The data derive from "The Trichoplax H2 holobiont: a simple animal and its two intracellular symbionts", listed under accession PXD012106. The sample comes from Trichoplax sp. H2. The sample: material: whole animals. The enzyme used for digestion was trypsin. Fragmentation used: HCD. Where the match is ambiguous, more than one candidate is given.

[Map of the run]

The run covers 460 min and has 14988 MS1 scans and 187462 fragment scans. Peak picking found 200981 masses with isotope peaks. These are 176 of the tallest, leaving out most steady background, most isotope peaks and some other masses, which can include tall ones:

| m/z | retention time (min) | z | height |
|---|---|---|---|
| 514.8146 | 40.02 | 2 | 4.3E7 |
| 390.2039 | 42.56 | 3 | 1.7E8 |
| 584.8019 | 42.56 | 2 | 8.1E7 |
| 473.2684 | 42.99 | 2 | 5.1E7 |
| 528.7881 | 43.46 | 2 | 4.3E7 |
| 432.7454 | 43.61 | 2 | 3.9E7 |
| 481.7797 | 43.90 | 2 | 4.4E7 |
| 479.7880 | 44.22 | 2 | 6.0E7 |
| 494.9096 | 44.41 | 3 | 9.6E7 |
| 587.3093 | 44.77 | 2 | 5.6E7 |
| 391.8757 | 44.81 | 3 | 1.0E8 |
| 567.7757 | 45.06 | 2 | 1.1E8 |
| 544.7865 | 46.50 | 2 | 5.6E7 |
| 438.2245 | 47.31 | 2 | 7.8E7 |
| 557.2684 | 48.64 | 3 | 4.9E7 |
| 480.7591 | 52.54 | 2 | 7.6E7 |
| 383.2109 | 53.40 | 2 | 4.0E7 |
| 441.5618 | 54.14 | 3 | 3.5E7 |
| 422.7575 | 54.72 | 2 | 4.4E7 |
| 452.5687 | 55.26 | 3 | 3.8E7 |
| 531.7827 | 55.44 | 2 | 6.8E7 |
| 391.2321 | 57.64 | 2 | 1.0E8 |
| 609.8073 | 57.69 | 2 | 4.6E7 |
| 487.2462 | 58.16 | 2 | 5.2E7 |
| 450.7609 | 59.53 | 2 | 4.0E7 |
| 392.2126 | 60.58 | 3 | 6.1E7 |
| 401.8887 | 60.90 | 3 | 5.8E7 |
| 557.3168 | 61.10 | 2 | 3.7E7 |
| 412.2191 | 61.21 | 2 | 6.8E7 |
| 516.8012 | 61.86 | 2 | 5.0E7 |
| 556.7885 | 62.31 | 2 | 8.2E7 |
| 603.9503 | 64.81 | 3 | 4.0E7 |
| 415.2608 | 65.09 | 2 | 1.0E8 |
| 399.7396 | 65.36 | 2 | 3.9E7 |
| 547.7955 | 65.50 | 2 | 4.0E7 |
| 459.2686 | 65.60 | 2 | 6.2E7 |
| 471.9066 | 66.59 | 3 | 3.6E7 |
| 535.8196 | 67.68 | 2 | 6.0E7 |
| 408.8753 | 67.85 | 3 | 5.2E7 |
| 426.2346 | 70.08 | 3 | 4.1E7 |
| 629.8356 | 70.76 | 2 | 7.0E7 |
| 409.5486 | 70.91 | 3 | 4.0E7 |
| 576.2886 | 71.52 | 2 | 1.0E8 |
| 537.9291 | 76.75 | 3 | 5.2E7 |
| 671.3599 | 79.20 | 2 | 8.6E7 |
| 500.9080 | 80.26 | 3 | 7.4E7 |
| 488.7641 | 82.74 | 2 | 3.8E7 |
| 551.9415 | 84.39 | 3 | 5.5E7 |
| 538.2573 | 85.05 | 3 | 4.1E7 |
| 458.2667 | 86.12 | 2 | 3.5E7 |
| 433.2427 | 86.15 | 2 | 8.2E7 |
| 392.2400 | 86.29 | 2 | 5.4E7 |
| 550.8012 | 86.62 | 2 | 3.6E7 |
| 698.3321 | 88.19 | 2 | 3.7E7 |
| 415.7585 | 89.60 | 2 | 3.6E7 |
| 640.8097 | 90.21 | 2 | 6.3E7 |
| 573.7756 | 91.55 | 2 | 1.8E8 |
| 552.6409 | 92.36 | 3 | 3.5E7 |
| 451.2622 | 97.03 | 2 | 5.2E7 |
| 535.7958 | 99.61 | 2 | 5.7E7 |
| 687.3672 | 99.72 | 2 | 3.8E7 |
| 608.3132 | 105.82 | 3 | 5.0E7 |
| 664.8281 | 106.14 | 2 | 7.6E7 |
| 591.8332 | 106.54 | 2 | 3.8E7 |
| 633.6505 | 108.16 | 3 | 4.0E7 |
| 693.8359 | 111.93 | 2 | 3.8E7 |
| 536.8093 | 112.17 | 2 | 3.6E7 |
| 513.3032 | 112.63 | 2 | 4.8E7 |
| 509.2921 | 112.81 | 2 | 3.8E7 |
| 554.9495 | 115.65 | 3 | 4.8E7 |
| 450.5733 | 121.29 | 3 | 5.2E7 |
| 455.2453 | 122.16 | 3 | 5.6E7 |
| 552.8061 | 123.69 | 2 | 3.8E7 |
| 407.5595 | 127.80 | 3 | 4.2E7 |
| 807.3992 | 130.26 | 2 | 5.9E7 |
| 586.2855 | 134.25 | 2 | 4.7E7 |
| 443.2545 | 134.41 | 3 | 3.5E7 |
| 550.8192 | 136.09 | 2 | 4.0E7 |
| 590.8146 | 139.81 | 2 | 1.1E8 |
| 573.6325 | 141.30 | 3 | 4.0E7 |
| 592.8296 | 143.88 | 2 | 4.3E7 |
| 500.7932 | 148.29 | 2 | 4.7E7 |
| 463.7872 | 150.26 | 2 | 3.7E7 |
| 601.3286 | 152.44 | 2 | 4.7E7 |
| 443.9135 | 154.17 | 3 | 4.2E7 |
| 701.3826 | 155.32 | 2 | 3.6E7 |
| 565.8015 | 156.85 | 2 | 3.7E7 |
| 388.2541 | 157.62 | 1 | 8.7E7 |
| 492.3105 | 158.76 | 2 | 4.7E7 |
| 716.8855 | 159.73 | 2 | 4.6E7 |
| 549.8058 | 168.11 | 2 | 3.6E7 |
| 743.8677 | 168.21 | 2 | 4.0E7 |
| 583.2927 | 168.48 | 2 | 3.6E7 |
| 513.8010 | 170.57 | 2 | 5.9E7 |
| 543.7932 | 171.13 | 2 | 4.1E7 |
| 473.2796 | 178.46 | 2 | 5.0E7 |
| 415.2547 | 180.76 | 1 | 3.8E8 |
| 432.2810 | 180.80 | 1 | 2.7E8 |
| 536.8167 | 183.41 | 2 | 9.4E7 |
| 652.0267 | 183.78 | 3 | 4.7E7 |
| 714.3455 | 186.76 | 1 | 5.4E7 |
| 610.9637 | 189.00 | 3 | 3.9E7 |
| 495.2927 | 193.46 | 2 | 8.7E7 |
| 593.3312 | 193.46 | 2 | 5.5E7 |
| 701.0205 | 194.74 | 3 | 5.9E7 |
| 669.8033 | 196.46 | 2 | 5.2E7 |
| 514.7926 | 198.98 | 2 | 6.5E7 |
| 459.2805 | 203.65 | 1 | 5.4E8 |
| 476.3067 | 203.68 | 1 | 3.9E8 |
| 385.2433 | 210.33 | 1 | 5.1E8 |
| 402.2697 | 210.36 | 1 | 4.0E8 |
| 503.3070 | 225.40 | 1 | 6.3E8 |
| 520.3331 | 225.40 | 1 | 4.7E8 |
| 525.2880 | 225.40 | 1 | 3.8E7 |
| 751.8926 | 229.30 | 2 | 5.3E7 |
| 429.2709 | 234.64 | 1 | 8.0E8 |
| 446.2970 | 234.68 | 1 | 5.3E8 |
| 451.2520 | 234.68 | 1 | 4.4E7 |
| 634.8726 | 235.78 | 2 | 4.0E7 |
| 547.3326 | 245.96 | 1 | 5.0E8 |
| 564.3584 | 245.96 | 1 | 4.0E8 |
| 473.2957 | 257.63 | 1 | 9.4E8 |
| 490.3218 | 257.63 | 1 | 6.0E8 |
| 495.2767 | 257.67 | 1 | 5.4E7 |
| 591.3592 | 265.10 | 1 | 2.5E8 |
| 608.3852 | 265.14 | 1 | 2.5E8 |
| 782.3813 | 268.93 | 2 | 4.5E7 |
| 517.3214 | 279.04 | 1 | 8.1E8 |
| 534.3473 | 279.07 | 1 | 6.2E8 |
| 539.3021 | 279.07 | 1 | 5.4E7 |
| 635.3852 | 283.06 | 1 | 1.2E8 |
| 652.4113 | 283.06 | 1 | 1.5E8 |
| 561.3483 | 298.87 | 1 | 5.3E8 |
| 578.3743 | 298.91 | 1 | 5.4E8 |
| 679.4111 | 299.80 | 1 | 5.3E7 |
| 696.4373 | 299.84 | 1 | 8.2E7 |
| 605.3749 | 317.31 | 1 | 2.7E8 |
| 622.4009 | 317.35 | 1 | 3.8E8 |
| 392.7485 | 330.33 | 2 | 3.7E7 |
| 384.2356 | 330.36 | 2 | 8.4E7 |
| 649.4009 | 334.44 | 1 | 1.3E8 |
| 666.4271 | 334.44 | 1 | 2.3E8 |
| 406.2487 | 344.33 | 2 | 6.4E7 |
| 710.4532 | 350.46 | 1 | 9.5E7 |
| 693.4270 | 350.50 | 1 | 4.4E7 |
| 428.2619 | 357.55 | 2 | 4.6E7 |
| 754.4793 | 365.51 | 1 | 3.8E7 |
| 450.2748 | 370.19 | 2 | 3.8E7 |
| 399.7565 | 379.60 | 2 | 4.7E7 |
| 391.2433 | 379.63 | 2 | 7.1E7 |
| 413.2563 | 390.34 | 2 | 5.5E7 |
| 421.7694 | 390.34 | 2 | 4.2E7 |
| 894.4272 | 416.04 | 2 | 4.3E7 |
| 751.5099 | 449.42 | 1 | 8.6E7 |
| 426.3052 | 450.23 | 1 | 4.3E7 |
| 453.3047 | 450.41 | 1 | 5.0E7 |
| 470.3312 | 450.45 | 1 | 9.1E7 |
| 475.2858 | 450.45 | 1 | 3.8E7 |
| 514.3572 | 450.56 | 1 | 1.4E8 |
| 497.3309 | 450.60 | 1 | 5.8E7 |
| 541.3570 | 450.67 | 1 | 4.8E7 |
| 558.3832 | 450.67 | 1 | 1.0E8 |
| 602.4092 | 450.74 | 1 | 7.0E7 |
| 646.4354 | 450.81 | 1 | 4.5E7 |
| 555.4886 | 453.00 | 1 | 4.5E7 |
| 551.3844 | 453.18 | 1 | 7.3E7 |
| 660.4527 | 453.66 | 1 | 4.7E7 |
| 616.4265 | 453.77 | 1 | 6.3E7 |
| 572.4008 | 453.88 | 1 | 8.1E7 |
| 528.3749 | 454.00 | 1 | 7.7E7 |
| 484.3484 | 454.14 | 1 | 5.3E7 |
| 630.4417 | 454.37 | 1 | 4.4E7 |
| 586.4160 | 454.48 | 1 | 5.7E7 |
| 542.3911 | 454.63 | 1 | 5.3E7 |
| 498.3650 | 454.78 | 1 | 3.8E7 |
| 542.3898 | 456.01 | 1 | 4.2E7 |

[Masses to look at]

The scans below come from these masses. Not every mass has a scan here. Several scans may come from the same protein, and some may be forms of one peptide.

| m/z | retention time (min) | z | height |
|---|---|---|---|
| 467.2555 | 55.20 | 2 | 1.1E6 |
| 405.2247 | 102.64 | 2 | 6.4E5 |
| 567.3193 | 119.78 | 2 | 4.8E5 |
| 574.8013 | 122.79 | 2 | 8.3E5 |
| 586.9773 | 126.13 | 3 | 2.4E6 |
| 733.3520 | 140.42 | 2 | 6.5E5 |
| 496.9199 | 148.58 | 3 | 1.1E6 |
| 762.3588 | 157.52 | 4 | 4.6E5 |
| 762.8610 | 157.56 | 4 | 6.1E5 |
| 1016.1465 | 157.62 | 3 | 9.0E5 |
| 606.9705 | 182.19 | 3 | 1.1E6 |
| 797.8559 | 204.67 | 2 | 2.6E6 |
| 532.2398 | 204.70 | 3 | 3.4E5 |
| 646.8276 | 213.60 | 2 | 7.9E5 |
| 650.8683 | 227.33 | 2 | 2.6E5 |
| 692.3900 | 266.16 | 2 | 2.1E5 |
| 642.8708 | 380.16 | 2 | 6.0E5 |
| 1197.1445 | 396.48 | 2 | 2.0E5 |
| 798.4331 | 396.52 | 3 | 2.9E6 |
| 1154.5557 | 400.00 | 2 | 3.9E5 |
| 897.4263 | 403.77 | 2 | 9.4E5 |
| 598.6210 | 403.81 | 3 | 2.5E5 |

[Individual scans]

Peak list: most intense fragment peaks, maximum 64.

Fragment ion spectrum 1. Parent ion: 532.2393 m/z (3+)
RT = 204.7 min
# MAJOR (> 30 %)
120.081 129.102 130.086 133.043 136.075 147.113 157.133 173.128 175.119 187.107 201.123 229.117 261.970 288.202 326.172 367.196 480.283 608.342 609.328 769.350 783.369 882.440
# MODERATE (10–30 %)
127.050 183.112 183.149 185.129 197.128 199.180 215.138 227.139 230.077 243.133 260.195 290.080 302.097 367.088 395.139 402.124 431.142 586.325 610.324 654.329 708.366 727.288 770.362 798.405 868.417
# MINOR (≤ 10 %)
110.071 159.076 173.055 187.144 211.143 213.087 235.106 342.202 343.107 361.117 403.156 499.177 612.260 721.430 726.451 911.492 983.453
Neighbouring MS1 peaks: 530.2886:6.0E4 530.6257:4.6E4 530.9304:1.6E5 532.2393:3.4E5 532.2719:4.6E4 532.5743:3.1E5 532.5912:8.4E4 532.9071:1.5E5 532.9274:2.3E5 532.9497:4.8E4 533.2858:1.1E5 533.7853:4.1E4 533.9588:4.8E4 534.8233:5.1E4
Top candidate: GDNDPLDVC(+57.02)EIGYK
Confidence: 99%
Competing matches: none found
Source protein: Inorganic pyrophosphatase (TRIADDRAFT_63891, B3RW07, Trichoplax adhaerens)
What each peak is:
| m/z | ion |
|---|---|
| 129.102 | y1-H2O |
| 130.086 | y1-NH3 |
| 133.043 | Imm-C(cam) |
| 136.075 | Imm-Y |
| 147.113 | y1 |
| 173.055 | b2 |
| 326.172 | DPL internal |
| 367.196 | y3 |
| 402.124 | b4 |
| 480.283 | y4 |
| 499.177 | b5 |
| 609.328 | y5 |
| 612.260 | b6 |
| 727.288 | b7 |
| 769.350 | y6 |
| 868.417 | y7 |
| 983.453 | y8 |

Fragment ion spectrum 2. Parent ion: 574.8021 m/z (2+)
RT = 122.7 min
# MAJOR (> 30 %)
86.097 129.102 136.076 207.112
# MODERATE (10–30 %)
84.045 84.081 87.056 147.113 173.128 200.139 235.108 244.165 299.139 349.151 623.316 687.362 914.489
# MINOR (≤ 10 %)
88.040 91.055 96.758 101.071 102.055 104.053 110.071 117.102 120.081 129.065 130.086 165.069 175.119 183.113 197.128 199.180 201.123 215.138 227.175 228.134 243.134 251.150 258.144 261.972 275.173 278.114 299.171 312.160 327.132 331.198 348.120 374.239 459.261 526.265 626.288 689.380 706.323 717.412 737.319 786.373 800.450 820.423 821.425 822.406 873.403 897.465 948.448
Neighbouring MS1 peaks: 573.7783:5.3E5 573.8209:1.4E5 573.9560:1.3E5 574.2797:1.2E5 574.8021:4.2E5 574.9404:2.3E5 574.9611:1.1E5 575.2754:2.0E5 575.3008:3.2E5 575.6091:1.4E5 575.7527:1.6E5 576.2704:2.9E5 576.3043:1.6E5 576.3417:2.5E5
Top candidate: AYNLLNESPK
Confidence: 99%
Competing matches: none found
Source protein: Uncharacterized protein (TRIADDRAFT_61604, B3SBF9, Trichoplax adhaerens)
What each peak is:
| m/z | ion |
|---|---|
| 84.045 | Imm-E-H2O |
| 84.081 | Imm-K-NH3 |
| 86.097 | Imm-L/I |
| 87.056 | Imm-N |
| 102.055 | Imm-E |
| 129.102 | y1-H2O |
| 130.086 | y1-NH3 |
| 136.076 | Imm-Y |
| 147.113 | y1 |
| 199.180 | LL-CO internal |
| 200.139 | NL-CO internal |
| 207.112 | a2 |
| 227.175 | LL internal |
| 228.134 | NL internal |
| 235.108 | b2 |
| 244.165 | y2 |
| 278.114 | YN internal |
| 331.198 | y3 |
| 349.151 | b3 |
| 687.362 | y6 |
| 800.450 | y7 |
| 897.465 | y8-NH3 |
| 914.489 | y8 |

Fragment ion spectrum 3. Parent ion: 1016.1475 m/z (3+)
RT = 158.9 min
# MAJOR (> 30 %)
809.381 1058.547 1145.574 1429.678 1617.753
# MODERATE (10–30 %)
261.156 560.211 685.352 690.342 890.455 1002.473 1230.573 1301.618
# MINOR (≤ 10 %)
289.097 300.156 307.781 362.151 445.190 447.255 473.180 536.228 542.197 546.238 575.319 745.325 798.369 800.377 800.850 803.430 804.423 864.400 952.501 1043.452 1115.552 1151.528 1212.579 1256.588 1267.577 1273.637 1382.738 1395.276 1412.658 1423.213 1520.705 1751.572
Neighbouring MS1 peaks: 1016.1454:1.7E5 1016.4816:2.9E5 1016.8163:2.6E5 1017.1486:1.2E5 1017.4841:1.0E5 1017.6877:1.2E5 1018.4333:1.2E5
Top candidate: ISTDEAQKEIDAQPSC(+57.02)QSPASIDQSVNK
Confidence: 99%
Competing matches: none found
Source protein: Inorganic pyrophosphatase (TRIADDRAFT_63891, B3RW07, Trichoplax adhaerens)
What each peak is:
| m/z | ion |
|---|---|
| 261.156 | y2 |
| 289.097 | C(+57.02)Q internal |
| 300.156 | IDA internal |
| 447.255 | y4 |
| 473.180 | QPSC(+57.02) internal |
| 546.238 | b5 |
| 560.211 | PSC(+57.02)QS internal |
| 575.319 | y5 |
| 690.342 | y6 |
| 745.325 | b7 |
| 798.369 | b15-H2O²⁺ |
| 800.377 | y15-H2O²⁺ |
| 803.430 | y7 |
| 809.381 | y15²⁺ |
| 864.400 | y16-H2O²⁺ |
| 890.455 | y8 |
| 1002.473 | b9 |
| 1058.547 | y10 |
| 1115.552 | b10 |
| 1145.574 | y11 |
| 1212.579 | b11-H2O |
| 1230.573 | b11 |
| 1273.637 | y12 |
| 1301.618 | b12 |
| 1412.658 | b13-NH3 |
| 1429.678 | b13 |
| 1520.705 | y14 |
| 1617.753 | y15 |

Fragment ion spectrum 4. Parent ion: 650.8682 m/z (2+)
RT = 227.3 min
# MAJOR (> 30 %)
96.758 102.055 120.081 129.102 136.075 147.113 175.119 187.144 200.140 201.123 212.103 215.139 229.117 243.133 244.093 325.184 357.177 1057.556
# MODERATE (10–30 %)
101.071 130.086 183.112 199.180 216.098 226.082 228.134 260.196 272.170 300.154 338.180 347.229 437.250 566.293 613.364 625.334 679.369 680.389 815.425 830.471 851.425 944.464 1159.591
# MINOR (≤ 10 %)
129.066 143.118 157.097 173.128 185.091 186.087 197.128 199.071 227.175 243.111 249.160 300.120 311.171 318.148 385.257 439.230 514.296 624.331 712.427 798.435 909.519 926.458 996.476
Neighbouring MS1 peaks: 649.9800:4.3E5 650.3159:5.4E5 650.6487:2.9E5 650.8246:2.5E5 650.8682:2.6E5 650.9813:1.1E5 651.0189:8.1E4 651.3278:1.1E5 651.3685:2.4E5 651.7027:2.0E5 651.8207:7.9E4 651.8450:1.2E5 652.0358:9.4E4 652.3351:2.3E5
Top candidate: TILNM(+15.99)VVEIPR
Confidence: 99%
Competing matches: none found
Source protein: Inorganic pyrophosphatase (TRIADDRAFT_63891, B3RW07, Trichoplax adhaerens)
What each peak is:
| m/z | ion |
|---|---|
| 102.055 | Imm-E |
| 175.119 | y1 |
| 187.144 | a2 |
| 197.128 | b2-H2O |
| 215.139 | b2 |
| 272.170 | y2 |
| 385.257 | y3 |
| 514.296 | y4 |
| 613.364 | y5 |
| 712.427 | y6 |
Likely interfering peptide: NELESFAYSLK/2 at m/z 650.82, with y1 147.113, b2 244.093, y2 260.196, y3 347.229, b3 357.177, y7 815.425, y8 944.464, y9 1057.556

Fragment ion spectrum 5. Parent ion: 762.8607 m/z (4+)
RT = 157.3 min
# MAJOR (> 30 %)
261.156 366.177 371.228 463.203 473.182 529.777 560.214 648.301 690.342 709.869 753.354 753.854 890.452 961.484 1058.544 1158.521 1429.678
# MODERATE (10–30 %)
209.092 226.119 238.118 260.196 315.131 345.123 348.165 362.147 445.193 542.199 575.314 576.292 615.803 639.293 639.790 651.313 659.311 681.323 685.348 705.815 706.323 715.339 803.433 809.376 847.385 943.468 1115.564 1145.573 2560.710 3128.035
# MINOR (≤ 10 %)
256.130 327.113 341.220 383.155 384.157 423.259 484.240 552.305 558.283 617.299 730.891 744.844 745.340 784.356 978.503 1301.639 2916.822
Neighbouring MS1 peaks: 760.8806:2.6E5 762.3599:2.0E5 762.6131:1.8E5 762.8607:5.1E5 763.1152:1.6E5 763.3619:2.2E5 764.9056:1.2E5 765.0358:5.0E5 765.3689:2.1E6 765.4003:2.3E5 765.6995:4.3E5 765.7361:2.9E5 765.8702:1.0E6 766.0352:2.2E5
Top candidate: ISTDEAQKEIDAQPSC(+57.02)QSPASIDQSVNK with an M+2 precursor
Confidence: 90%
Competing matches: none found
Source protein: Inorganic pyrophosphatase (TRIADDRAFT_63891, B3RW07, Trichoplax adhaerens)
What each peak is:
| m/z | ion |
|---|---|
| 238.118 | SPA-H2O internal |
| 256.130 | SPA internal |
| 261.156 | y2 |
| 315.131 | DAQ internal |
| 327.113 | PSC(+57.02)-H2O internal |
| 345.123 | PSC(+57.02) internal |
| 371.228 | KEI internal |
| 473.182 | QPSC(+57.02) internal |
| 484.240 | PASID internal |
| 529.777 | y10²⁺ |
| 558.283 | b10²⁺ |
| 560.214 | PSC(+57.02)QS internal |
| 575.314 | y5 |
| 615.803 | b11²⁺ |
| 651.313 | b12²⁺ |
| 690.342 | y6 |
| 715.339 | b13²⁺ |
| 745.340 | b7 |
| 803.433 | y7 |
| 809.376 | y15²⁺ |
| 890.452 | y8 |
| 943.468 | y9-H2O |
| 961.484 | y9 |
| 1058.544 | y10 |
| 1115.564 | b10 |
| 1145.573 | y11 |
| 1301.639 | b12 |
| 1429.678 | b13 |

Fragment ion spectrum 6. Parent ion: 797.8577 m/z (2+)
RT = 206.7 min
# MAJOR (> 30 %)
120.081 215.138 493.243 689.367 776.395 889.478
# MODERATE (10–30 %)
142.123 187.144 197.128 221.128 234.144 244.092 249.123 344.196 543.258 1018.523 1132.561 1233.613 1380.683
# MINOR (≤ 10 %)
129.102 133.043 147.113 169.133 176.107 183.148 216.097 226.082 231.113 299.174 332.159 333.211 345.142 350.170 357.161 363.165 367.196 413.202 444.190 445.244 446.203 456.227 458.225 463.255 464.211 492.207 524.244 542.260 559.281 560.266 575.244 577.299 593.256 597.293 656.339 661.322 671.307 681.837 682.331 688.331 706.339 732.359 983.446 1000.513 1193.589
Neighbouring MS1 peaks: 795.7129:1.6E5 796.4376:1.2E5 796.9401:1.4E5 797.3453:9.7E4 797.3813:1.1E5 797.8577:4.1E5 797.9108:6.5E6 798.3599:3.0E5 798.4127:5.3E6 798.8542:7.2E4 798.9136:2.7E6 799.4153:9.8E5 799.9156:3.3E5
Same neutral mass as scan 1, in a different charge state, but 2 min later. Shared peaks include that scan's y1, y3 and y8.
Top candidate: GDNDPLDVC(+57.02)EIGYK
Confidence: 90%
Competing matches: none found
Source protein: Inorganic pyrophosphatase (TRIADDRAFT_63891, B3RW07, Trichoplax adhaerens)
What each peak is:
| m/z | ion |
|---|---|
| 129.102 | y1-H2O |
| 133.043 | Imm-C(cam) |
| 147.113 | y1 |
| 350.170 | y3-NH3 |
| 367.196 | y3 |
| 463.255 | y4-NH3 |
| 597.293 | y10²⁺ |
| 983.446 | y8 |
| 1193.589 | y10 |
Likely interfering peptide: ITFTNEISPVC(+57.02)VSK/2 at m/z 797.91, with b2 215.138, y2 234.144, y3 333.211, y4 493.243, b5 577.299, y6 689.367, b6 706.339, y7 776.395, y8 889.478, y9 1018.523, y10 1132.561, y11 1233.613, y12 1380.683

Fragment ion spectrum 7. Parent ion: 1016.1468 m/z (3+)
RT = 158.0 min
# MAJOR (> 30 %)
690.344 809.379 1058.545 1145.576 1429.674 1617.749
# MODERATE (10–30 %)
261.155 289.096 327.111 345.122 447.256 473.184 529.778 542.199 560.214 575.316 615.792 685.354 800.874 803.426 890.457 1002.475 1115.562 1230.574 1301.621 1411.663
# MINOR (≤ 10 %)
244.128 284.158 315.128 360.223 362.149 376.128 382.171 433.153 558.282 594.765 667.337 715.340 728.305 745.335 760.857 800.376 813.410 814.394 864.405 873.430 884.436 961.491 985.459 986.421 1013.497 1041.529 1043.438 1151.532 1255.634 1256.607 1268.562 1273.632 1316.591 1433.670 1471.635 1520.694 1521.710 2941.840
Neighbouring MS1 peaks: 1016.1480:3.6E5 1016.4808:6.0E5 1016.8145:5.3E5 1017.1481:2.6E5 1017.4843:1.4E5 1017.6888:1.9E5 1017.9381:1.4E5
Same precursor as scan 3. Recurring here: that scan's y7, y8, y10, y11, y12, y14, y15 and y15²⁺.
Top candidate: ISTDEAQKEIDAQPSC(+57.02)QSPASIDQSVNK
Confidence: 99%
Competing matches: none found
Source protein: Inorganic pyrophosphatase (TRIADDRAFT_63891, B3RW07, Trichoplax adhaerens)
What each peak is:
| m/z | ion |
|---|---|
| 244.128 | y2-NH3 |
| 261.155 | y2 |
| 284.158 | b3-H2O |
| 289.096 | C(+57.02)Q internal |
| 315.128 | DAQ internal |
| 327.111 | PSC(+57.02)-H2O internal |
| 345.122 | PSC(+57.02) internal |
| 360.223 | y3 |
| 376.128 | SC(+57.02)Q internal |
| 433.153 | STDE internal |
| 447.256 | y4 |
| 473.184 | QPSC(+57.02) internal |
| 529.778 | y10²⁺ |
| 558.282 | b10²⁺ |
| 560.214 | PSC(+57.02)QS internal |
| 575.316 | y5 |
| 615.792 | b11²⁺ |
| 690.344 | y6 |
| 715.340 | b13²⁺ |
| 728.305 | b7-NH3 |
| 745.335 | b7 |
| 760.857 | y14²⁺ |
| 800.376 | y15-H2O²⁺ |
| 800.874 | y15-NH3²⁺ |
| 803.426 | y7 |
| 809.379 | y15²⁺ |
| 864.405 | y16-H2O²⁺ |
| 873.430 | b8 |
| 890.457 | y8 |
| 961.491 | y9 |
| 985.459 | b9-NH3 |
| 986.421 | b18-NH3²⁺ |
| 1002.475 | b9 |
| 1041.529 | y10-NH3 |
| 1058.545 | y10 |
| 1115.562 | b10 |
| 1145.576 | y11 |
| 1230.574 | b11 |
| 1255.634 | y12-H2O |
| 1256.607 | y12-NH3 |
| 1273.632 | y12 |
| 1301.621 | b12 |
| 1411.663 | b13-H2O |
| 1429.674 | b13 |
| 1433.670 | y13 |
| 1520.694 | y14 |
| 1521.710 | y14 iso1 |
| 1617.749 | y15 |

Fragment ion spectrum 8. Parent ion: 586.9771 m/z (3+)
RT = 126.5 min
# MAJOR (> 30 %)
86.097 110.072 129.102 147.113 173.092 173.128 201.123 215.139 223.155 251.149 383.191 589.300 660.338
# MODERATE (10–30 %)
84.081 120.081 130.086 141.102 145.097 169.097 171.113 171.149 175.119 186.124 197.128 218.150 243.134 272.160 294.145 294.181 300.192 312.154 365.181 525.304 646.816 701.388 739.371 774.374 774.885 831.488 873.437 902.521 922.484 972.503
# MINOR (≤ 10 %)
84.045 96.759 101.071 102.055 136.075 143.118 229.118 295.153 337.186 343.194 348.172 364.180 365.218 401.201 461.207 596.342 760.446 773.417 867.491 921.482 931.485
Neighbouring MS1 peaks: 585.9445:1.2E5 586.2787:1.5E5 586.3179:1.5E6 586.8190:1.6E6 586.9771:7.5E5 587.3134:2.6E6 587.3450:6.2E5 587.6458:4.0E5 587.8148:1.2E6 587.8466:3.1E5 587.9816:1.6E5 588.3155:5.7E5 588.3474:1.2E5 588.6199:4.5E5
Top candidate: IPAGKPPNQFAFSGEAK
Confidence: 90%
Competing matches: none found
Source protein: Inorganic pyrophosphatase (TRIADDRAFT_63891, B3RW07, Trichoplax adhaerens)
What each peak is:
| m/z | ion |
|---|---|
| 84.045 | Imm-E-H2O |
| 84.081 | Imm-K-NH3 |
| 86.097 | Imm-L/I |
| 101.071 | Imm-Q |
| 102.055 | Imm-E |
| 120.081 | Imm-F |
| 129.102 | y1-H2O |
| 130.086 | y1-NH3 |
| 147.113 | y1 |
| 201.123 | y2-NH3 |
| 218.150 | y2 |
| 646.816 | y12²⁺ |
| 739.371 | y14²⁺ |
| 774.885 | y15²⁺ |
Likely interfering peptide: EISALAPPTM(+15.99)K/2 at m/z 587.31, with b2 243.134, y2 294.145, b4 401.201, y5 589.300, y6 660.338, y7 773.417, y9 931.485

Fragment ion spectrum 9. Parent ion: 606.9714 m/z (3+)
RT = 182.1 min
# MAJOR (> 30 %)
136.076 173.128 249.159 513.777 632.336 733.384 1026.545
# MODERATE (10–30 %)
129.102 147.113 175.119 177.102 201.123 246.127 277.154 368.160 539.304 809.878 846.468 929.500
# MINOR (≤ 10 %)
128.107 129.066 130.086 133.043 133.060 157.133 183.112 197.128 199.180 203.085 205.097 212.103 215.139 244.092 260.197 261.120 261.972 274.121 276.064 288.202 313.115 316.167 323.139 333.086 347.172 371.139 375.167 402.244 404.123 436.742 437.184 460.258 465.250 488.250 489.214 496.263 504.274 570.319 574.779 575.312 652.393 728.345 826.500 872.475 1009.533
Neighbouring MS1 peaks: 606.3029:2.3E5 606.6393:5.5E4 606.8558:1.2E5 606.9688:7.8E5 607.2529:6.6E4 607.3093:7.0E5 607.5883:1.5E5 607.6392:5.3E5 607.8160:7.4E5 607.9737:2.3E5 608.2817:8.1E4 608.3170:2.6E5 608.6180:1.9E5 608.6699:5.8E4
Top candidate: AGDC(+57.02)IYIPGGYIHQVR
Confidence: 99%
Competing matches: none found
Source protein: JmjC domain-containing protein (TRIADDRAFT_52143, B3RLW2, Trichoplax adhaerens)
What each peak is:
| m/z | ion |
|---|---|
| 129.066 | b2 |
| 133.043 | Imm-C(cam) |
| 136.076 | Imm-Y |
| 175.119 | y1 |
| 212.103 | PGG internal |
| 244.092 | b3 |
| 333.086 | GDC(+57.02) internal |
| 375.167 | PGGY internal |
| 402.244 | y3 |
| 404.123 | b4 |
| 436.742 | y7²⁺ |
| 437.184 | C(+57.02)IY internal |
| 465.250 | y8²⁺ |
| 488.250 | PGGYI internal |
| 513.777 | y9²⁺ |
| 539.304 | y4 |
| 570.319 | y10²⁺ |
| 652.393 | y5 |
| 872.475 | y7 |
| 929.500 | y8 |
| 1009.533 | y9-NH3 |
| 1026.545 | y9 |
Likely interfering peptide: GFYLTGASELR/2 at m/z 607.32, with b2 205.097, y2 288.202, b3 368.160, y4 504.274, y5 575.312, y6 632.336, y7 733.384, y8 846.468

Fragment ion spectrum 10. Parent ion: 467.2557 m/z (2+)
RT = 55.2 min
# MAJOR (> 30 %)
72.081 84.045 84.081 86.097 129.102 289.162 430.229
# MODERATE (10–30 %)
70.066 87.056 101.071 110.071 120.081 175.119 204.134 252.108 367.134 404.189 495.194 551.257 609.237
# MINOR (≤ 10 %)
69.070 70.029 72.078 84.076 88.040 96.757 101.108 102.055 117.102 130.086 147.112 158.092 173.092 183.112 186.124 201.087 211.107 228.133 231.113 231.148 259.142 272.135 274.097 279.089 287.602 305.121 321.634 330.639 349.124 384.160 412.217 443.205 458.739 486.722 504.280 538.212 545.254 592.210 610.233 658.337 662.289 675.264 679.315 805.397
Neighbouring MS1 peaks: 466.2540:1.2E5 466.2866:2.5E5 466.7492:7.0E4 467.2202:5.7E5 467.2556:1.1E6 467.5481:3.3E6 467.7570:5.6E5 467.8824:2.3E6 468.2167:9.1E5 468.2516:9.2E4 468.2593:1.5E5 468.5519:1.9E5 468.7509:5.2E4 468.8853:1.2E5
Top candidate: KFIDPEGK
Confidence: 99%
Competing matches: none found
Source protein: JmjC domain-containing protein (TRIADDRAFT_52143, B3RLW2, Trichoplax adhaerens)
What each peak is:
| m/z | ion |
|---|---|
| 70.066 | Imm-P |
| 84.045 | Imm-E-H2O |
| 84.081 | Imm-K-NH3 |
| 86.097 | Imm-L/I |
| 88.040 | Imm-D |
| 101.108 | a1 |
| 102.055 | Imm-E |
| 120.081 | Imm-F |
| 129.102 | y1-H2O |
| 130.086 | y1-NH3 |
| 147.112 | y1 |
| 186.124 | y2-H2O |
| 204.134 | y2 |
| 259.142 | b2-NH3 |
| 412.217 | y4-H2O |
| 430.229 | y4 |
| 458.739 | precursor-NH3²⁺ |
| 504.280 | b4 |
| 545.254 | y5 |
| 658.337 | y6 |
Likely interfering peptide: HNDQNLQFDNR/3 at m/z 467.55, with y1 175.119, b2 252.108, y2 289.162, b3 367.134, y3 404.189, b4 495.194, y4 551.257, b5 609.237, y5 679.315

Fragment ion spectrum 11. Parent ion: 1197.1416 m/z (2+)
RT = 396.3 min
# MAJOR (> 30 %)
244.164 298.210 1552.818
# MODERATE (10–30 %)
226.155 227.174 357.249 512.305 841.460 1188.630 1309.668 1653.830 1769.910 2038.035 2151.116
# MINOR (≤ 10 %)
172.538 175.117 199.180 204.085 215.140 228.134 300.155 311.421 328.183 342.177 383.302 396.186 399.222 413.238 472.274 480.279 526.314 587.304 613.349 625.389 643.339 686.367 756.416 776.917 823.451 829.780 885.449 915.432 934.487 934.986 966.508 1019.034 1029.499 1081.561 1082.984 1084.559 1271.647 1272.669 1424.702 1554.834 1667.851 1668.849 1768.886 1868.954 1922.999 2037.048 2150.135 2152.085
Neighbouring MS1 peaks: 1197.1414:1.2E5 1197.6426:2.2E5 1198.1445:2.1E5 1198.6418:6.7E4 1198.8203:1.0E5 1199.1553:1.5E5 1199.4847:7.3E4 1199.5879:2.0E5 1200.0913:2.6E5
Top candidate: ILAIDVTDPLADKINDVDDIPK
Confidence: 99%
Competing matches: none found
Source protein: Inorganic pyrophosphatase (TRIADDRAFT_63891, B3RW07, Trichoplax adhaerens)
What each peak is:
| m/z | ion |
|---|---|
| 199.180 | a2 |
| 226.155 | y2-H2O |
| 227.174 | b2 |
| 228.134 | IN internal |
| 244.164 | y2 |
| 298.210 | b3 |
| 300.155 | AID internal |
| 328.183 | IDV internal |
| 357.249 | y3 |
| 399.222 | AIDV internal |
| 413.238 | LAID internal |
| 472.274 | y4 |
| 526.314 | b5 |
| 587.304 | y5 |
| 625.389 | b6 |
| 686.367 | y6 |
| 776.917 | y14²⁺ |
| 823.451 | b8-H2O |
| 841.460 | b8 |
| 915.432 | y8 |
| 934.487 | y17²⁺ |
| 934.986 | y17²⁺ iso1 |
| 1019.034 | b19²⁺ |
| 1188.630 | precursor-NH3²⁺ |
| 1271.647 | y11 |
| 1552.818 | y14 |
| 1667.851 | y15 |
| 1668.849 | y15 iso1 |
| 1768.886 | y16 |
| 2037.048 | b19 |
| 2038.035 | b19 iso1 |
| 2150.135 | b20 |

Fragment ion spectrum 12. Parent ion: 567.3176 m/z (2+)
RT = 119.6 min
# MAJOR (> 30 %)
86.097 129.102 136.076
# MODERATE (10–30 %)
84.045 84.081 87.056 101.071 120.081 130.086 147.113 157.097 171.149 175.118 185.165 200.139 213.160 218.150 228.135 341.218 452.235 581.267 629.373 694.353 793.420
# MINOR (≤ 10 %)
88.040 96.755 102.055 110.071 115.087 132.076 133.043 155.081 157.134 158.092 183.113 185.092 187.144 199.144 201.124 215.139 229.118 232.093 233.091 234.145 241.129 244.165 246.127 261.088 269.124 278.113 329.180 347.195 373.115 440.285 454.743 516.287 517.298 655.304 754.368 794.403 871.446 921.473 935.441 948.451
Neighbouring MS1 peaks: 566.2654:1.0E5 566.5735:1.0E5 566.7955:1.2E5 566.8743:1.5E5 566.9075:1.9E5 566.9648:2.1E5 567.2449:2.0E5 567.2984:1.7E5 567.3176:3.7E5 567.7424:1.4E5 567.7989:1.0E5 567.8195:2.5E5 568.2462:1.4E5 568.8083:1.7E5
Top candidate: IVQVIYQDR
Confidence: 99%
Competing matches: none found
Source protein: Uncharacterized protein (TRIADDRAFT_61604, B3SBF9, Trichoplax adhaerens)
What each peak is:
| m/z | ion |
|---|---|
| 84.045 | Imm-Q-NH3 |
| 86.097 | Imm-L/I |
| 88.040 | Imm-D |
| 101.071 | Imm-Q |
| 136.076 | Imm-Y |
| 158.092 | y1-NH3 |
| 175.118 | y1 |
| 185.165 | a2 |
| 200.139 | VQ-CO internal |
| 213.160 | b2 |
| 228.135 | VQ internal |
| 341.218 | b3 |
| 440.285 | b4 |
| 452.235 | y7-H2O²⁺ |
| 581.267 | y4 |
| 694.353 | y5 |
| 793.420 | y6 |
| 921.473 | y7 |

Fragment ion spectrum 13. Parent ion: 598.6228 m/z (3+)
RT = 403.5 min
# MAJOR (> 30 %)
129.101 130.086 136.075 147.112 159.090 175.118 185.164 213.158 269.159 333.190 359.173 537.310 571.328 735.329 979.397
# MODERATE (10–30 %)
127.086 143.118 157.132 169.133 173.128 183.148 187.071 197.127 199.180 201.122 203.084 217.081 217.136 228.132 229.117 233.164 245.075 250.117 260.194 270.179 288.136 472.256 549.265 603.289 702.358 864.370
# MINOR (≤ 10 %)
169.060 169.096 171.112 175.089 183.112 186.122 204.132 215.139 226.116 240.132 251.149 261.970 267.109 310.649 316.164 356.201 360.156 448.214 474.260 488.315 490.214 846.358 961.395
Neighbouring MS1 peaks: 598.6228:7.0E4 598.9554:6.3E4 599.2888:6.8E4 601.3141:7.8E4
Top candidate: VLGVMAMIDEGETDWK
Confidence: 99%
Competing matches: none found
Source protein: Inorganic pyrophosphatase (TRIADDRAFT_63891, B3RW07, Trichoplax adhaerens)
What each peak is:
| m/z | ion |
|---|---|
| 129.101 | y1-H2O |
| 130.086 | y1-NH3 |
| 143.118 | LG-CO internal |
| 147.112 | y1 |
| 159.090 | Imm-W |
| 169.060 | EG-H2O internal |
| 171.112 | LG internal |
| 175.089 | MA-CO internal |
| 185.164 | a2 |
| 187.071 | EG internal |
| 201.122 | ID-CO internal |
| 203.084 | MA internal |
| 213.158 | b2 |
| 217.081 | TD internal |
| 229.117 | ID internal |
| 245.075 | DE internal |
| 270.179 | b3 |
| 288.136 | GVM internal |
| 316.164 | y2-NH3 |
| 333.190 | y2 |
| 359.173 | GVMA internal |
| 360.156 | MID internal |
| 448.214 | y3 |
| 549.265 | y4 |
| 571.328 | b6 |
| 702.358 | b7 |
| 735.329 | y6 |
| 846.358 | y7-H2O |
| 864.370 | y7 |
| 961.395 | y8-H2O |
| 979.397 | y8 |

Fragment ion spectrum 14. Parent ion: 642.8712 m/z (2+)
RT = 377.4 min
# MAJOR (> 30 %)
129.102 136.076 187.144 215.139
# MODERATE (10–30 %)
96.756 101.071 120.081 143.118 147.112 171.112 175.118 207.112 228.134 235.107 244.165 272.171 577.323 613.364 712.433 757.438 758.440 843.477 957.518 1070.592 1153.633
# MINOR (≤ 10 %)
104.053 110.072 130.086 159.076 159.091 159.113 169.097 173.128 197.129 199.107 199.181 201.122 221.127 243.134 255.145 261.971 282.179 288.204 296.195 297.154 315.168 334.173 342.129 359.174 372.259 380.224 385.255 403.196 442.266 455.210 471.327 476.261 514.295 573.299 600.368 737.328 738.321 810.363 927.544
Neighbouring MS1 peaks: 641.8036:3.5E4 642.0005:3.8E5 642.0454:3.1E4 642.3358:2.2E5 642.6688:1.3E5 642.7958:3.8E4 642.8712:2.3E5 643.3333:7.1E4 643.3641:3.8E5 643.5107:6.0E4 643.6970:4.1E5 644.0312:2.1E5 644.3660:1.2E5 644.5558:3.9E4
Against scan 4, this peptide measures about 15.99 Da lighter. Recurring here: scan 4's b2, y1, y2, y3, y4, y5 and y6.
Top candidate: TILNMVVEIPR
Confidence: 99%
Competing matches: none found
Source protein: Inorganic pyrophosphatase (TRIADDRAFT_63891, B3RW07, Trichoplax adhaerens)
What each peak is:
| m/z | ion |
|---|---|
| 104.053 | Imm-M |
| 175.118 | y1 |
| 187.144 | a2 |
| 197.129 | b2-H2O |
| 215.139 | b2 |
| 228.134 | LN internal |
| 243.134 | EI internal |
| 255.145 | y2-NH3 |
| 272.171 | y2 |
| 359.174 | LNM internal |
| 385.255 | y3 |
| 442.266 | b4 |
| 514.295 | y4 |
| 573.299 | b5 |
| 613.364 | y5 |
| 712.433 | y6 |
| 843.477 | y7 |
| 957.518 | y8 |
| 1070.592 | y9 |
Likely interfering peptide: IGASVYALPEDLVEVKPK/3 at m/z 643.36, with y1 147.112, b2 171.112, y2 244.165, y3 372.259, y4 471.327, y5 600.368, y8 927.544

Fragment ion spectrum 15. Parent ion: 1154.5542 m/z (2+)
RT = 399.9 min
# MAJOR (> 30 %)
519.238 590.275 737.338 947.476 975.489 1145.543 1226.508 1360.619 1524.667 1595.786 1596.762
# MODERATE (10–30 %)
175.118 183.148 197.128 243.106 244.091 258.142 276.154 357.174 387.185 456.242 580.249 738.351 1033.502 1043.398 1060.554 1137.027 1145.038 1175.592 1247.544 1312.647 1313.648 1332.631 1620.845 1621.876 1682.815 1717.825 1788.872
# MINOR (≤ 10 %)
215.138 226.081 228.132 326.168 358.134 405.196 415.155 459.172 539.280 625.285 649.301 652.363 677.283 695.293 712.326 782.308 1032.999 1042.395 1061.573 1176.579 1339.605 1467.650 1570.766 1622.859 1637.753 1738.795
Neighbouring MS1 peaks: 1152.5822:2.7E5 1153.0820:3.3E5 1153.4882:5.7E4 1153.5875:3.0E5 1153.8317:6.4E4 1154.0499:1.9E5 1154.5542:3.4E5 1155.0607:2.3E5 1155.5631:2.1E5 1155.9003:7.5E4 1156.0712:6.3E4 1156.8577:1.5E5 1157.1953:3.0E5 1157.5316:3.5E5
Top candidate: NQDGPISPWHDIPLFANEEK with an M+1 precursor
Confidence: 99%
Competing matches: none found
Source protein: Inorganic pyrophosphatase (TRIADDRAFT_63891, B3RW07, Trichoplax adhaerens)
What each peak is:
| m/z | ion |
|---|---|
| 226.081 | b2-NH3 |
| 243.106 | b2 |
| 244.091 | QD internal |
| 258.142 | y2-H2O |
| 276.154 | y2 |
| 326.168 | DIP internal |
| 358.134 | b3 |
| 387.185 | y3-H2O |
| 405.196 | y3 |
| 415.155 | b4 |
| 519.238 | y4 |
| 590.275 | y5 |
| 625.285 | b6 |
| 695.293 | b7-NH3 |
| 712.326 | b7 |
| 737.338 | y6 |
| 947.476 | y8 |
| 975.489 | y17²⁺ |
| 1032.999 | y18²⁺ |
| 1033.502 | y18²⁺ iso1 |
| 1060.554 | y9 |
| 1145.038 | precursor-H2O²⁺ |
| 1145.543 | precursor-NH3²⁺ |
| 1175.592 | y10 |
| 1247.544 | b11 |
| 1312.647 | y11 |
| 1313.648 | y11 iso1 |
| 1332.631 | a12 |
| 1360.619 | b12 |
| 1570.766 | b14 |
| 1595.786 | y13 |
| 1682.815 | y14 |
| 1717.825 | b15 |
| 1788.872 | b16 |

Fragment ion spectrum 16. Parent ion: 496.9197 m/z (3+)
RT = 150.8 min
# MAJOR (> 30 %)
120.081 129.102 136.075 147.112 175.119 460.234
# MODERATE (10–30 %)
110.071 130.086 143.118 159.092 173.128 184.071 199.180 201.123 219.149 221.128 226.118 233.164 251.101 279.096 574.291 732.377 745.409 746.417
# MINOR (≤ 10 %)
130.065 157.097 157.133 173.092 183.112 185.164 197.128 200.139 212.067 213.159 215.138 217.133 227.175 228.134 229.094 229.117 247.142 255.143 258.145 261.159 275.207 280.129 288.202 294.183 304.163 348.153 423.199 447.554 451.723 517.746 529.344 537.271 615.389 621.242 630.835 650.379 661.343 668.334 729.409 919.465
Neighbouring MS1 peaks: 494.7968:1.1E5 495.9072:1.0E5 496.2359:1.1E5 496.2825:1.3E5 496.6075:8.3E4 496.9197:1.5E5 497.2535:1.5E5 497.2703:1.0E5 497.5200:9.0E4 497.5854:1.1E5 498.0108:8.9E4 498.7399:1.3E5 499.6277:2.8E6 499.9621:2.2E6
Top candidate: NNLLDPFRENEK
Confidence: 90%
Competing matches: none found
Source protein: JmjC domain-containing protein (TRIADDRAFT_52143, B3RLW2, Trichoplax adhaerens)
What each peak is:
| m/z | ion |
|---|---|
| 120.081 | Imm-F |
| 129.102 | y1-H2O |
| 130.086 | y1-NH3 |
| 147.112 | y1 |
| 212.067 | b2-NH3 |
| 229.094 | b2 |
| 258.145 | y2-H2O |
| 451.723 | y7-NH3²⁺ |
| 460.234 | y7²⁺ |
| 517.746 | y8²⁺ |
| 574.291 | y9²⁺ |
| 630.835 | y10²⁺ |
| 919.465 | y7 |

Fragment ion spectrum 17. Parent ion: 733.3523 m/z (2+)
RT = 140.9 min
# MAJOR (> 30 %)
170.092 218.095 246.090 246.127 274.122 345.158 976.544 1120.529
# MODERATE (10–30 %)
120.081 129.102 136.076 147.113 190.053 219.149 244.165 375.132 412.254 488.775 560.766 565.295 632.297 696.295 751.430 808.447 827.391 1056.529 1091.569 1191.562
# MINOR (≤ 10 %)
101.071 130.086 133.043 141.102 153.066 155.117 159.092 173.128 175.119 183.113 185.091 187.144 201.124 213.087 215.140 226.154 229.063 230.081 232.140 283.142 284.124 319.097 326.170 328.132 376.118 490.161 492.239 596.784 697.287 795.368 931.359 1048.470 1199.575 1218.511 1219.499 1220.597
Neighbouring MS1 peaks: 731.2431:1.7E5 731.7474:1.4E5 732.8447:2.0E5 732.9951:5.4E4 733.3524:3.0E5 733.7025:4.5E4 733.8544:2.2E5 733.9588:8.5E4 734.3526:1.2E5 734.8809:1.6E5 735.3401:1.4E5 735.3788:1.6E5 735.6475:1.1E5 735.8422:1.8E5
Top candidate: NMEDPAGPLEPAPK
Confidence: 99%
Competing matches: none found
Source protein: JmjC domain-containing protein (TRIADDRAFT_52143, B3RLW2, Trichoplax adhaerens)
What each peak is:
| m/z | ion |
|---|---|
| 129.102 | y1-H2O |
| 130.086 | y1-NH3 |
| 147.113 | y1 |
| 218.095 | a2 |
| 226.154 | y2-H2O |
| 229.063 | b2-NH3 |
| 244.165 | y2 |
| 246.090 | b2 |
| 284.124 | DPA internal |
| 375.132 | b3 |
| 376.118 | MED internal |
| 412.254 | y4 |
| 488.775 | y10²⁺ |
| 490.161 | b4 |
| 565.295 | PAGPLE internal |
| 751.430 | y7 |
| 808.447 | y8 |
| 976.544 | y10 |
| 1091.569 | y11 |

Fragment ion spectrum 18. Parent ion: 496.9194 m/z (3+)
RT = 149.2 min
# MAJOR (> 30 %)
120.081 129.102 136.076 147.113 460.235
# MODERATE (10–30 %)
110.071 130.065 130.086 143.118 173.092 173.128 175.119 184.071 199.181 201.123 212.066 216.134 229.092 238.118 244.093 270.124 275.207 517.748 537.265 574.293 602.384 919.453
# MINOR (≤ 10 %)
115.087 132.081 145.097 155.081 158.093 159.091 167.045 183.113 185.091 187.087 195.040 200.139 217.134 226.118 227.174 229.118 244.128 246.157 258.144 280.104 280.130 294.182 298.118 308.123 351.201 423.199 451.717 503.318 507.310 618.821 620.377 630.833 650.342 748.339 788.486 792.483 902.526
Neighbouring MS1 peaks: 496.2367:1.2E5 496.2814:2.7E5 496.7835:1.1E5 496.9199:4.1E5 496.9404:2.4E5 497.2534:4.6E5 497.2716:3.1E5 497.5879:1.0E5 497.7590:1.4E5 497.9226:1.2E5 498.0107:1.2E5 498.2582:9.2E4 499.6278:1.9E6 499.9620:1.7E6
The same precursor as scan 16, but 2 min earlier. The peaks in common include scan 16's b2, y1, y7, y7²⁺, y8²⁺, y9²⁺ and y10²⁺.
Top candidate: NNLLDPFRENEK
Confidence: 90%
Competing matches: none found
Source protein: JmjC domain-containing protein (TRIADDRAFT_52143, B3RLW2, Trichoplax adhaerens)
What each peak is:
| m/z | ion |
|---|---|
| 120.081 | Imm-F |
| 129.102 | y1-H2O |
| 130.086 | y1-NH3 |
| 147.113 | y1 |
| 187.087 | y3-NH3²⁺ |
| 212.066 | b2-NH3 |
| 229.092 | b2 |
| 258.144 | y2-H2O |
| 451.717 | y7-NH3²⁺ |
| 460.235 | y7²⁺ |
| 517.748 | y8²⁺ |
| 574.293 | y9²⁺ |
| 630.833 | y10²⁺ |
| 919.453 | y7 |

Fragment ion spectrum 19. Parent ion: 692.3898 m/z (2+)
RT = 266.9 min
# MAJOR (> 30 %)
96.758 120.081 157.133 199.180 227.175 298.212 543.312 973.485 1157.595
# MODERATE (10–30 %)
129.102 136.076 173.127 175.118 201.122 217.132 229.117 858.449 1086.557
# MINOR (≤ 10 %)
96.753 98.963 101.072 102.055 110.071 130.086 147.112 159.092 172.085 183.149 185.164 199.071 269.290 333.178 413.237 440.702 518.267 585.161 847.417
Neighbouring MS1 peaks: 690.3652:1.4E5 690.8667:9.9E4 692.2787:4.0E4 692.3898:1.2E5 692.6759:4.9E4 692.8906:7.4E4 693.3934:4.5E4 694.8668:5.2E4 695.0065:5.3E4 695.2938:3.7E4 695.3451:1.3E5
Compared with scan 11, this peptide measures about 1009.50 Da lighter. Recurring here: scan 11's b2 and b3. Moved by the same mass: that scan's y14 to 543.312 (y5 here).
Top candidate: ILAIDVTDPLADK
Confidence: 99%
Competing matches: none found
Source protein: Inorganic pyrophosphatase (TRIADDRAFT_63891, B3RW07, Trichoplax adhaerens)
What each peak is:
| m/z | ion |
|---|---|
| 129.102 | y1-H2O |
| 130.086 | y1-NH3 |
| 147.112 | y1 |
| 173.127 | VT-CO internal |
| 199.180 | a2 |
| 201.122 | VT internal |
| 227.175 | b2 |
| 229.117 | ID internal |
| 298.212 | b3 |
| 333.178 | y3 |
| 413.237 | LAID internal |
| 543.312 | y5 |
| 858.449 | y8 |
| 973.485 | y9 |
| 1086.557 | y10 |
| 1157.595 | y11 |

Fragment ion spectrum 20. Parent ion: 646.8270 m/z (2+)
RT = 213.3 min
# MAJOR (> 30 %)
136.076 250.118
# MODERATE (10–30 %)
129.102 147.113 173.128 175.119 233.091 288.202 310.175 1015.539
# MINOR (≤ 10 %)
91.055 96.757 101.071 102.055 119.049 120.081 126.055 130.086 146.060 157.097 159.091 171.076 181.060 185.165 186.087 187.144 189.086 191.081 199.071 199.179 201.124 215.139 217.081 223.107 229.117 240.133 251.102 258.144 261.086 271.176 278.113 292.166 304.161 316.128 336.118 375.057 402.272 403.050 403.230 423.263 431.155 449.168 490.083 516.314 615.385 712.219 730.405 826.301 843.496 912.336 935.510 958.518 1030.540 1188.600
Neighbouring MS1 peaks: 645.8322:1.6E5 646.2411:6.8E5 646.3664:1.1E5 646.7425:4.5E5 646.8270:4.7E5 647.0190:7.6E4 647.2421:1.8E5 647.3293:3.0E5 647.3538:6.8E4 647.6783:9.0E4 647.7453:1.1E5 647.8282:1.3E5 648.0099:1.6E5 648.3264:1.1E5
Top candidate: NYGDLDVLVER
Confidence: 99%
Competing matches: none found
Source protein: JmjC domain-containing protein (TRIADDRAFT_52143, B3RLW2, Trichoplax adhaerens)
What each peak is:
| m/z | ion |
|---|---|
| 102.055 | Imm-E |
| 136.076 | Imm-Y |
| 175.119 | y1 |
| 201.124 | DL-CO internal |
| 229.117 | DL internal |
| 250.118 | a2 |
| 261.086 | b2-NH3 |
| 278.113 | b2 |
| 304.161 | y2 |
| 336.118 | YGD internal |
| 403.230 | y3 |
| 516.314 | y4 |
| 615.385 | y5 |
| 730.405 | y6 |
| 843.496 | y7 |
| 958.518 | y8 |
| 1015.539 | y9 |

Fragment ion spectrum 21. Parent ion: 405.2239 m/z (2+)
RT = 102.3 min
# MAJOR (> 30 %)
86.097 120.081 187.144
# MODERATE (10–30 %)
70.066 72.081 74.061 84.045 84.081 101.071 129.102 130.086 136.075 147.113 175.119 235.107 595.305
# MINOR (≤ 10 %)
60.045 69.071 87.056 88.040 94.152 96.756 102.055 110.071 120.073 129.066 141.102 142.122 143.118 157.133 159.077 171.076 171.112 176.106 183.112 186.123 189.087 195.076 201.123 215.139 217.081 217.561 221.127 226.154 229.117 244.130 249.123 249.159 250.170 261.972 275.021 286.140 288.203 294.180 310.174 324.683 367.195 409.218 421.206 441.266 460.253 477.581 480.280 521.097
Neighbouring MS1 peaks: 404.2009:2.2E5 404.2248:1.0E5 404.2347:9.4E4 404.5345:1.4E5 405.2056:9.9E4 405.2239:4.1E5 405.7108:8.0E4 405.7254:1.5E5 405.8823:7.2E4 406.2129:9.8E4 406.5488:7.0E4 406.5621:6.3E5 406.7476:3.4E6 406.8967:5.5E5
Top candidate: TIDLGYK
Confidence: 99%
Competing matches: none found
Source protein: JmjC domain-containing protein (TRIADDRAFT_52143, B3RLW2, Trichoplax adhaerens)
What each peak is:
| m/z | ion |
|---|---|
| 74.061 | a1 |
| 84.081 | Imm-K-NH3 |
| 86.097 | Imm-L/I |
| 88.040 | Imm-D |
| 129.102 | y1-H2O |
| 130.086 | y1-NH3 |
| 136.075 | Imm-Y |
| 143.118 | LG-CO internal |
| 147.113 | y1 |
| 171.112 | LG internal |
| 187.144 | a2 |
| 201.123 | ID-CO internal |
| 215.139 | b2 |
| 229.117 | ID internal |
| 286.140 | DLG internal |
| 310.174 | y2 |
| 367.195 | y3 |
| 480.280 | y4 |
| 595.305 | y5 |

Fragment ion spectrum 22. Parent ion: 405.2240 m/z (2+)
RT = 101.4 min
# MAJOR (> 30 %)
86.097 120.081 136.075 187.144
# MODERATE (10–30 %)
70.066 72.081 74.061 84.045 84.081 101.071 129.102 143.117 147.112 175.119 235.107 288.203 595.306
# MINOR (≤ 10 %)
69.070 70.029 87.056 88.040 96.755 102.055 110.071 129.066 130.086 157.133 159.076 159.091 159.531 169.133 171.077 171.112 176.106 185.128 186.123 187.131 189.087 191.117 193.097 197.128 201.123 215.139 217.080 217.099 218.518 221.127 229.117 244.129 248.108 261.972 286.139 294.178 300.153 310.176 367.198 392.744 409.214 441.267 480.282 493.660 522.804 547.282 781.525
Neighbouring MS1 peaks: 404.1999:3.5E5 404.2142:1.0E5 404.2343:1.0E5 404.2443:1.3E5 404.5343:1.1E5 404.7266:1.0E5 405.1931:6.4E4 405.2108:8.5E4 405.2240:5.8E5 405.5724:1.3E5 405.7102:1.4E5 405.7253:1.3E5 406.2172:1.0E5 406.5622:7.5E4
The same precursor as scan 21. Shared peaks include that scan's b2, y1, y2, y3, y4 and y5.
Top candidate: TIDLGYK
Confidence: 99%
Competing matches: none found
Source protein: JmjC domain-containing protein (TRIADDRAFT_52143, B3RLW2, Trichoplax adhaerens)
What each peak is:
| m/z | ion |
|---|---|
| 74.061 | a1 |
| 84.081 | Imm-K-NH3 |
| 86.097 | Imm-L/I |
| 88.040 | Imm-D |
| 129.102 | y1-H2O |
| 130.086 | y1-NH3 |
| 136.075 | Imm-Y |
| 143.117 | LG-CO internal |
| 147.112 | y1 |
| 171.112 | LG internal |
| 187.144 | a2 |
| 197.128 | b2-H2O |
| 201.123 | ID-CO internal |
| 215.139 | b2 |
| 229.117 | ID internal |
| 286.139 | DLG internal |
| 310.176 | y2 |
| 367.198 | y3 |
| 480.282 | y4 |
| 595.306 | y5 |

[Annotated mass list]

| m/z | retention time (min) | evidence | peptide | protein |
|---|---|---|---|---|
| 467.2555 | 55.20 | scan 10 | KFIDPEGK | JmjC domain-containing protein (B3RLW2) |
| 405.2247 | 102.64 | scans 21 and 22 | TIDLGYK | JmjC domain-containing protein (B3RLW2) |
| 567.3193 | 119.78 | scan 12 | IVQVIYQDR | Uncharacterized protein (B3SBF9) |
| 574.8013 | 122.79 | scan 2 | AYNLLNESPK | Uncharacterized protein (B3SBF9) |
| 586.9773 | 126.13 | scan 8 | IPAGKPPNQFAFSGEAK | Inorganic pyrophosphatase (B3RW07) |
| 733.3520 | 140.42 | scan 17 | NMEDPAGPLEPAPK | JmjC domain-containing protein (B3RLW2) |
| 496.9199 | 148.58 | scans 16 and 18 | NNLLDPFRENEK | JmjC domain-containing protein (B3RLW2) |
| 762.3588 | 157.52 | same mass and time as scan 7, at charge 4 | ISTDEAQKEIDAQPSC(+57.02)QSPASIDQSVNK | Inorganic pyrophosphatase (B3RW07) |
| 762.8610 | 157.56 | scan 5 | ISTDEAQKEIDAQPSC(+57.02)QSPASIDQSVNK with an M+2 precursor | Inorganic pyrophosphatase (B3RW07) |
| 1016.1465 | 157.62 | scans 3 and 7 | ISTDEAQKEIDAQPSC(+57.02)QSPASIDQSVNK | Inorganic pyrophosphatase (B3RW07) |
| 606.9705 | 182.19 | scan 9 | AGDC(+57.02)IYIPGGYIHQVR | JmjC domain-containing protein (B3RLW2) |
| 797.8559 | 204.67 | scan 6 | GDNDPLDVC(+57.02)EIGYK | Inorganic pyrophosphatase (B3RW07) |
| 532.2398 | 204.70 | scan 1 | GDNDPLDVC(+57.02)EIGYK | Inorganic pyrophosphatase (B3RW07) |
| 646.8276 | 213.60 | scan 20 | NYGDLDVLVER | JmjC domain-containing protein (B3RLW2) |
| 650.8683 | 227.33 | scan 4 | TILNM(+15.99)VVEIPR | Inorganic pyrophosphatase (B3RW07) |
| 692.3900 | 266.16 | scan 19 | ILAIDVTDPLADK | Inorganic pyrophosphatase (B3RW07) |
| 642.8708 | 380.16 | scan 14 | TILNMVVEIPR | Inorganic pyrophosphatase (B3RW07) |
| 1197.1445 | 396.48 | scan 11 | ILAIDVTDPLADKINDVDDIPK | Inorganic pyrophosphatase (B3RW07) |
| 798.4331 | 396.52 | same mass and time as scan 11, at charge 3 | ILAIDVTDPLADKINDVDDIPK | Inorganic pyrophosphatase (B3RW07) |
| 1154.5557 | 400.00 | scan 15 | NQDGPISPWHDIPLFANEEK with an M+1 precursor | Inorganic pyrophosphatase (B3RW07) |
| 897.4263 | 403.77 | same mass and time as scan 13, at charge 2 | VLGVMAMIDEGETDWK | Inorganic pyrophosphatase (B3RW07) |
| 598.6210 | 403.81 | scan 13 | VLGVMAMIDEGETDWK | Inorganic pyrophosphatase (B3RW07) |

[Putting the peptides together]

- Scans 1, 3, 4, 5, 6, 7, 8, 11, 13, 14, 15 and 19: 8 peptides of Inorganic pyrophosphatase (TRIADDRAFT_63891, B3RW07, Trichoplax adhaerens). These scans cover residues 56-86, 149-162, 174-211, 229-245 and 288-315 of its 319 residues.
- Scans 2 and 12: 2 peptides of Uncharacterized protein (TRIADDRAFT_61604, B3SBF9, Trichoplax adhaerens). These scans cover residues 5-13 and 220-229 of its 232 residues.
- Scans 9, 10, 16, 17, 18, 20, 21 and 22: 6 peptides of JmjC domain-containing protein (TRIADDRAFT_52143, B3RLW2, Trichoplax adhaerens). These scans cover residues 101-111, 234-249, 298-304, 311-322, 352-359 and 381-394 of its 463 residues.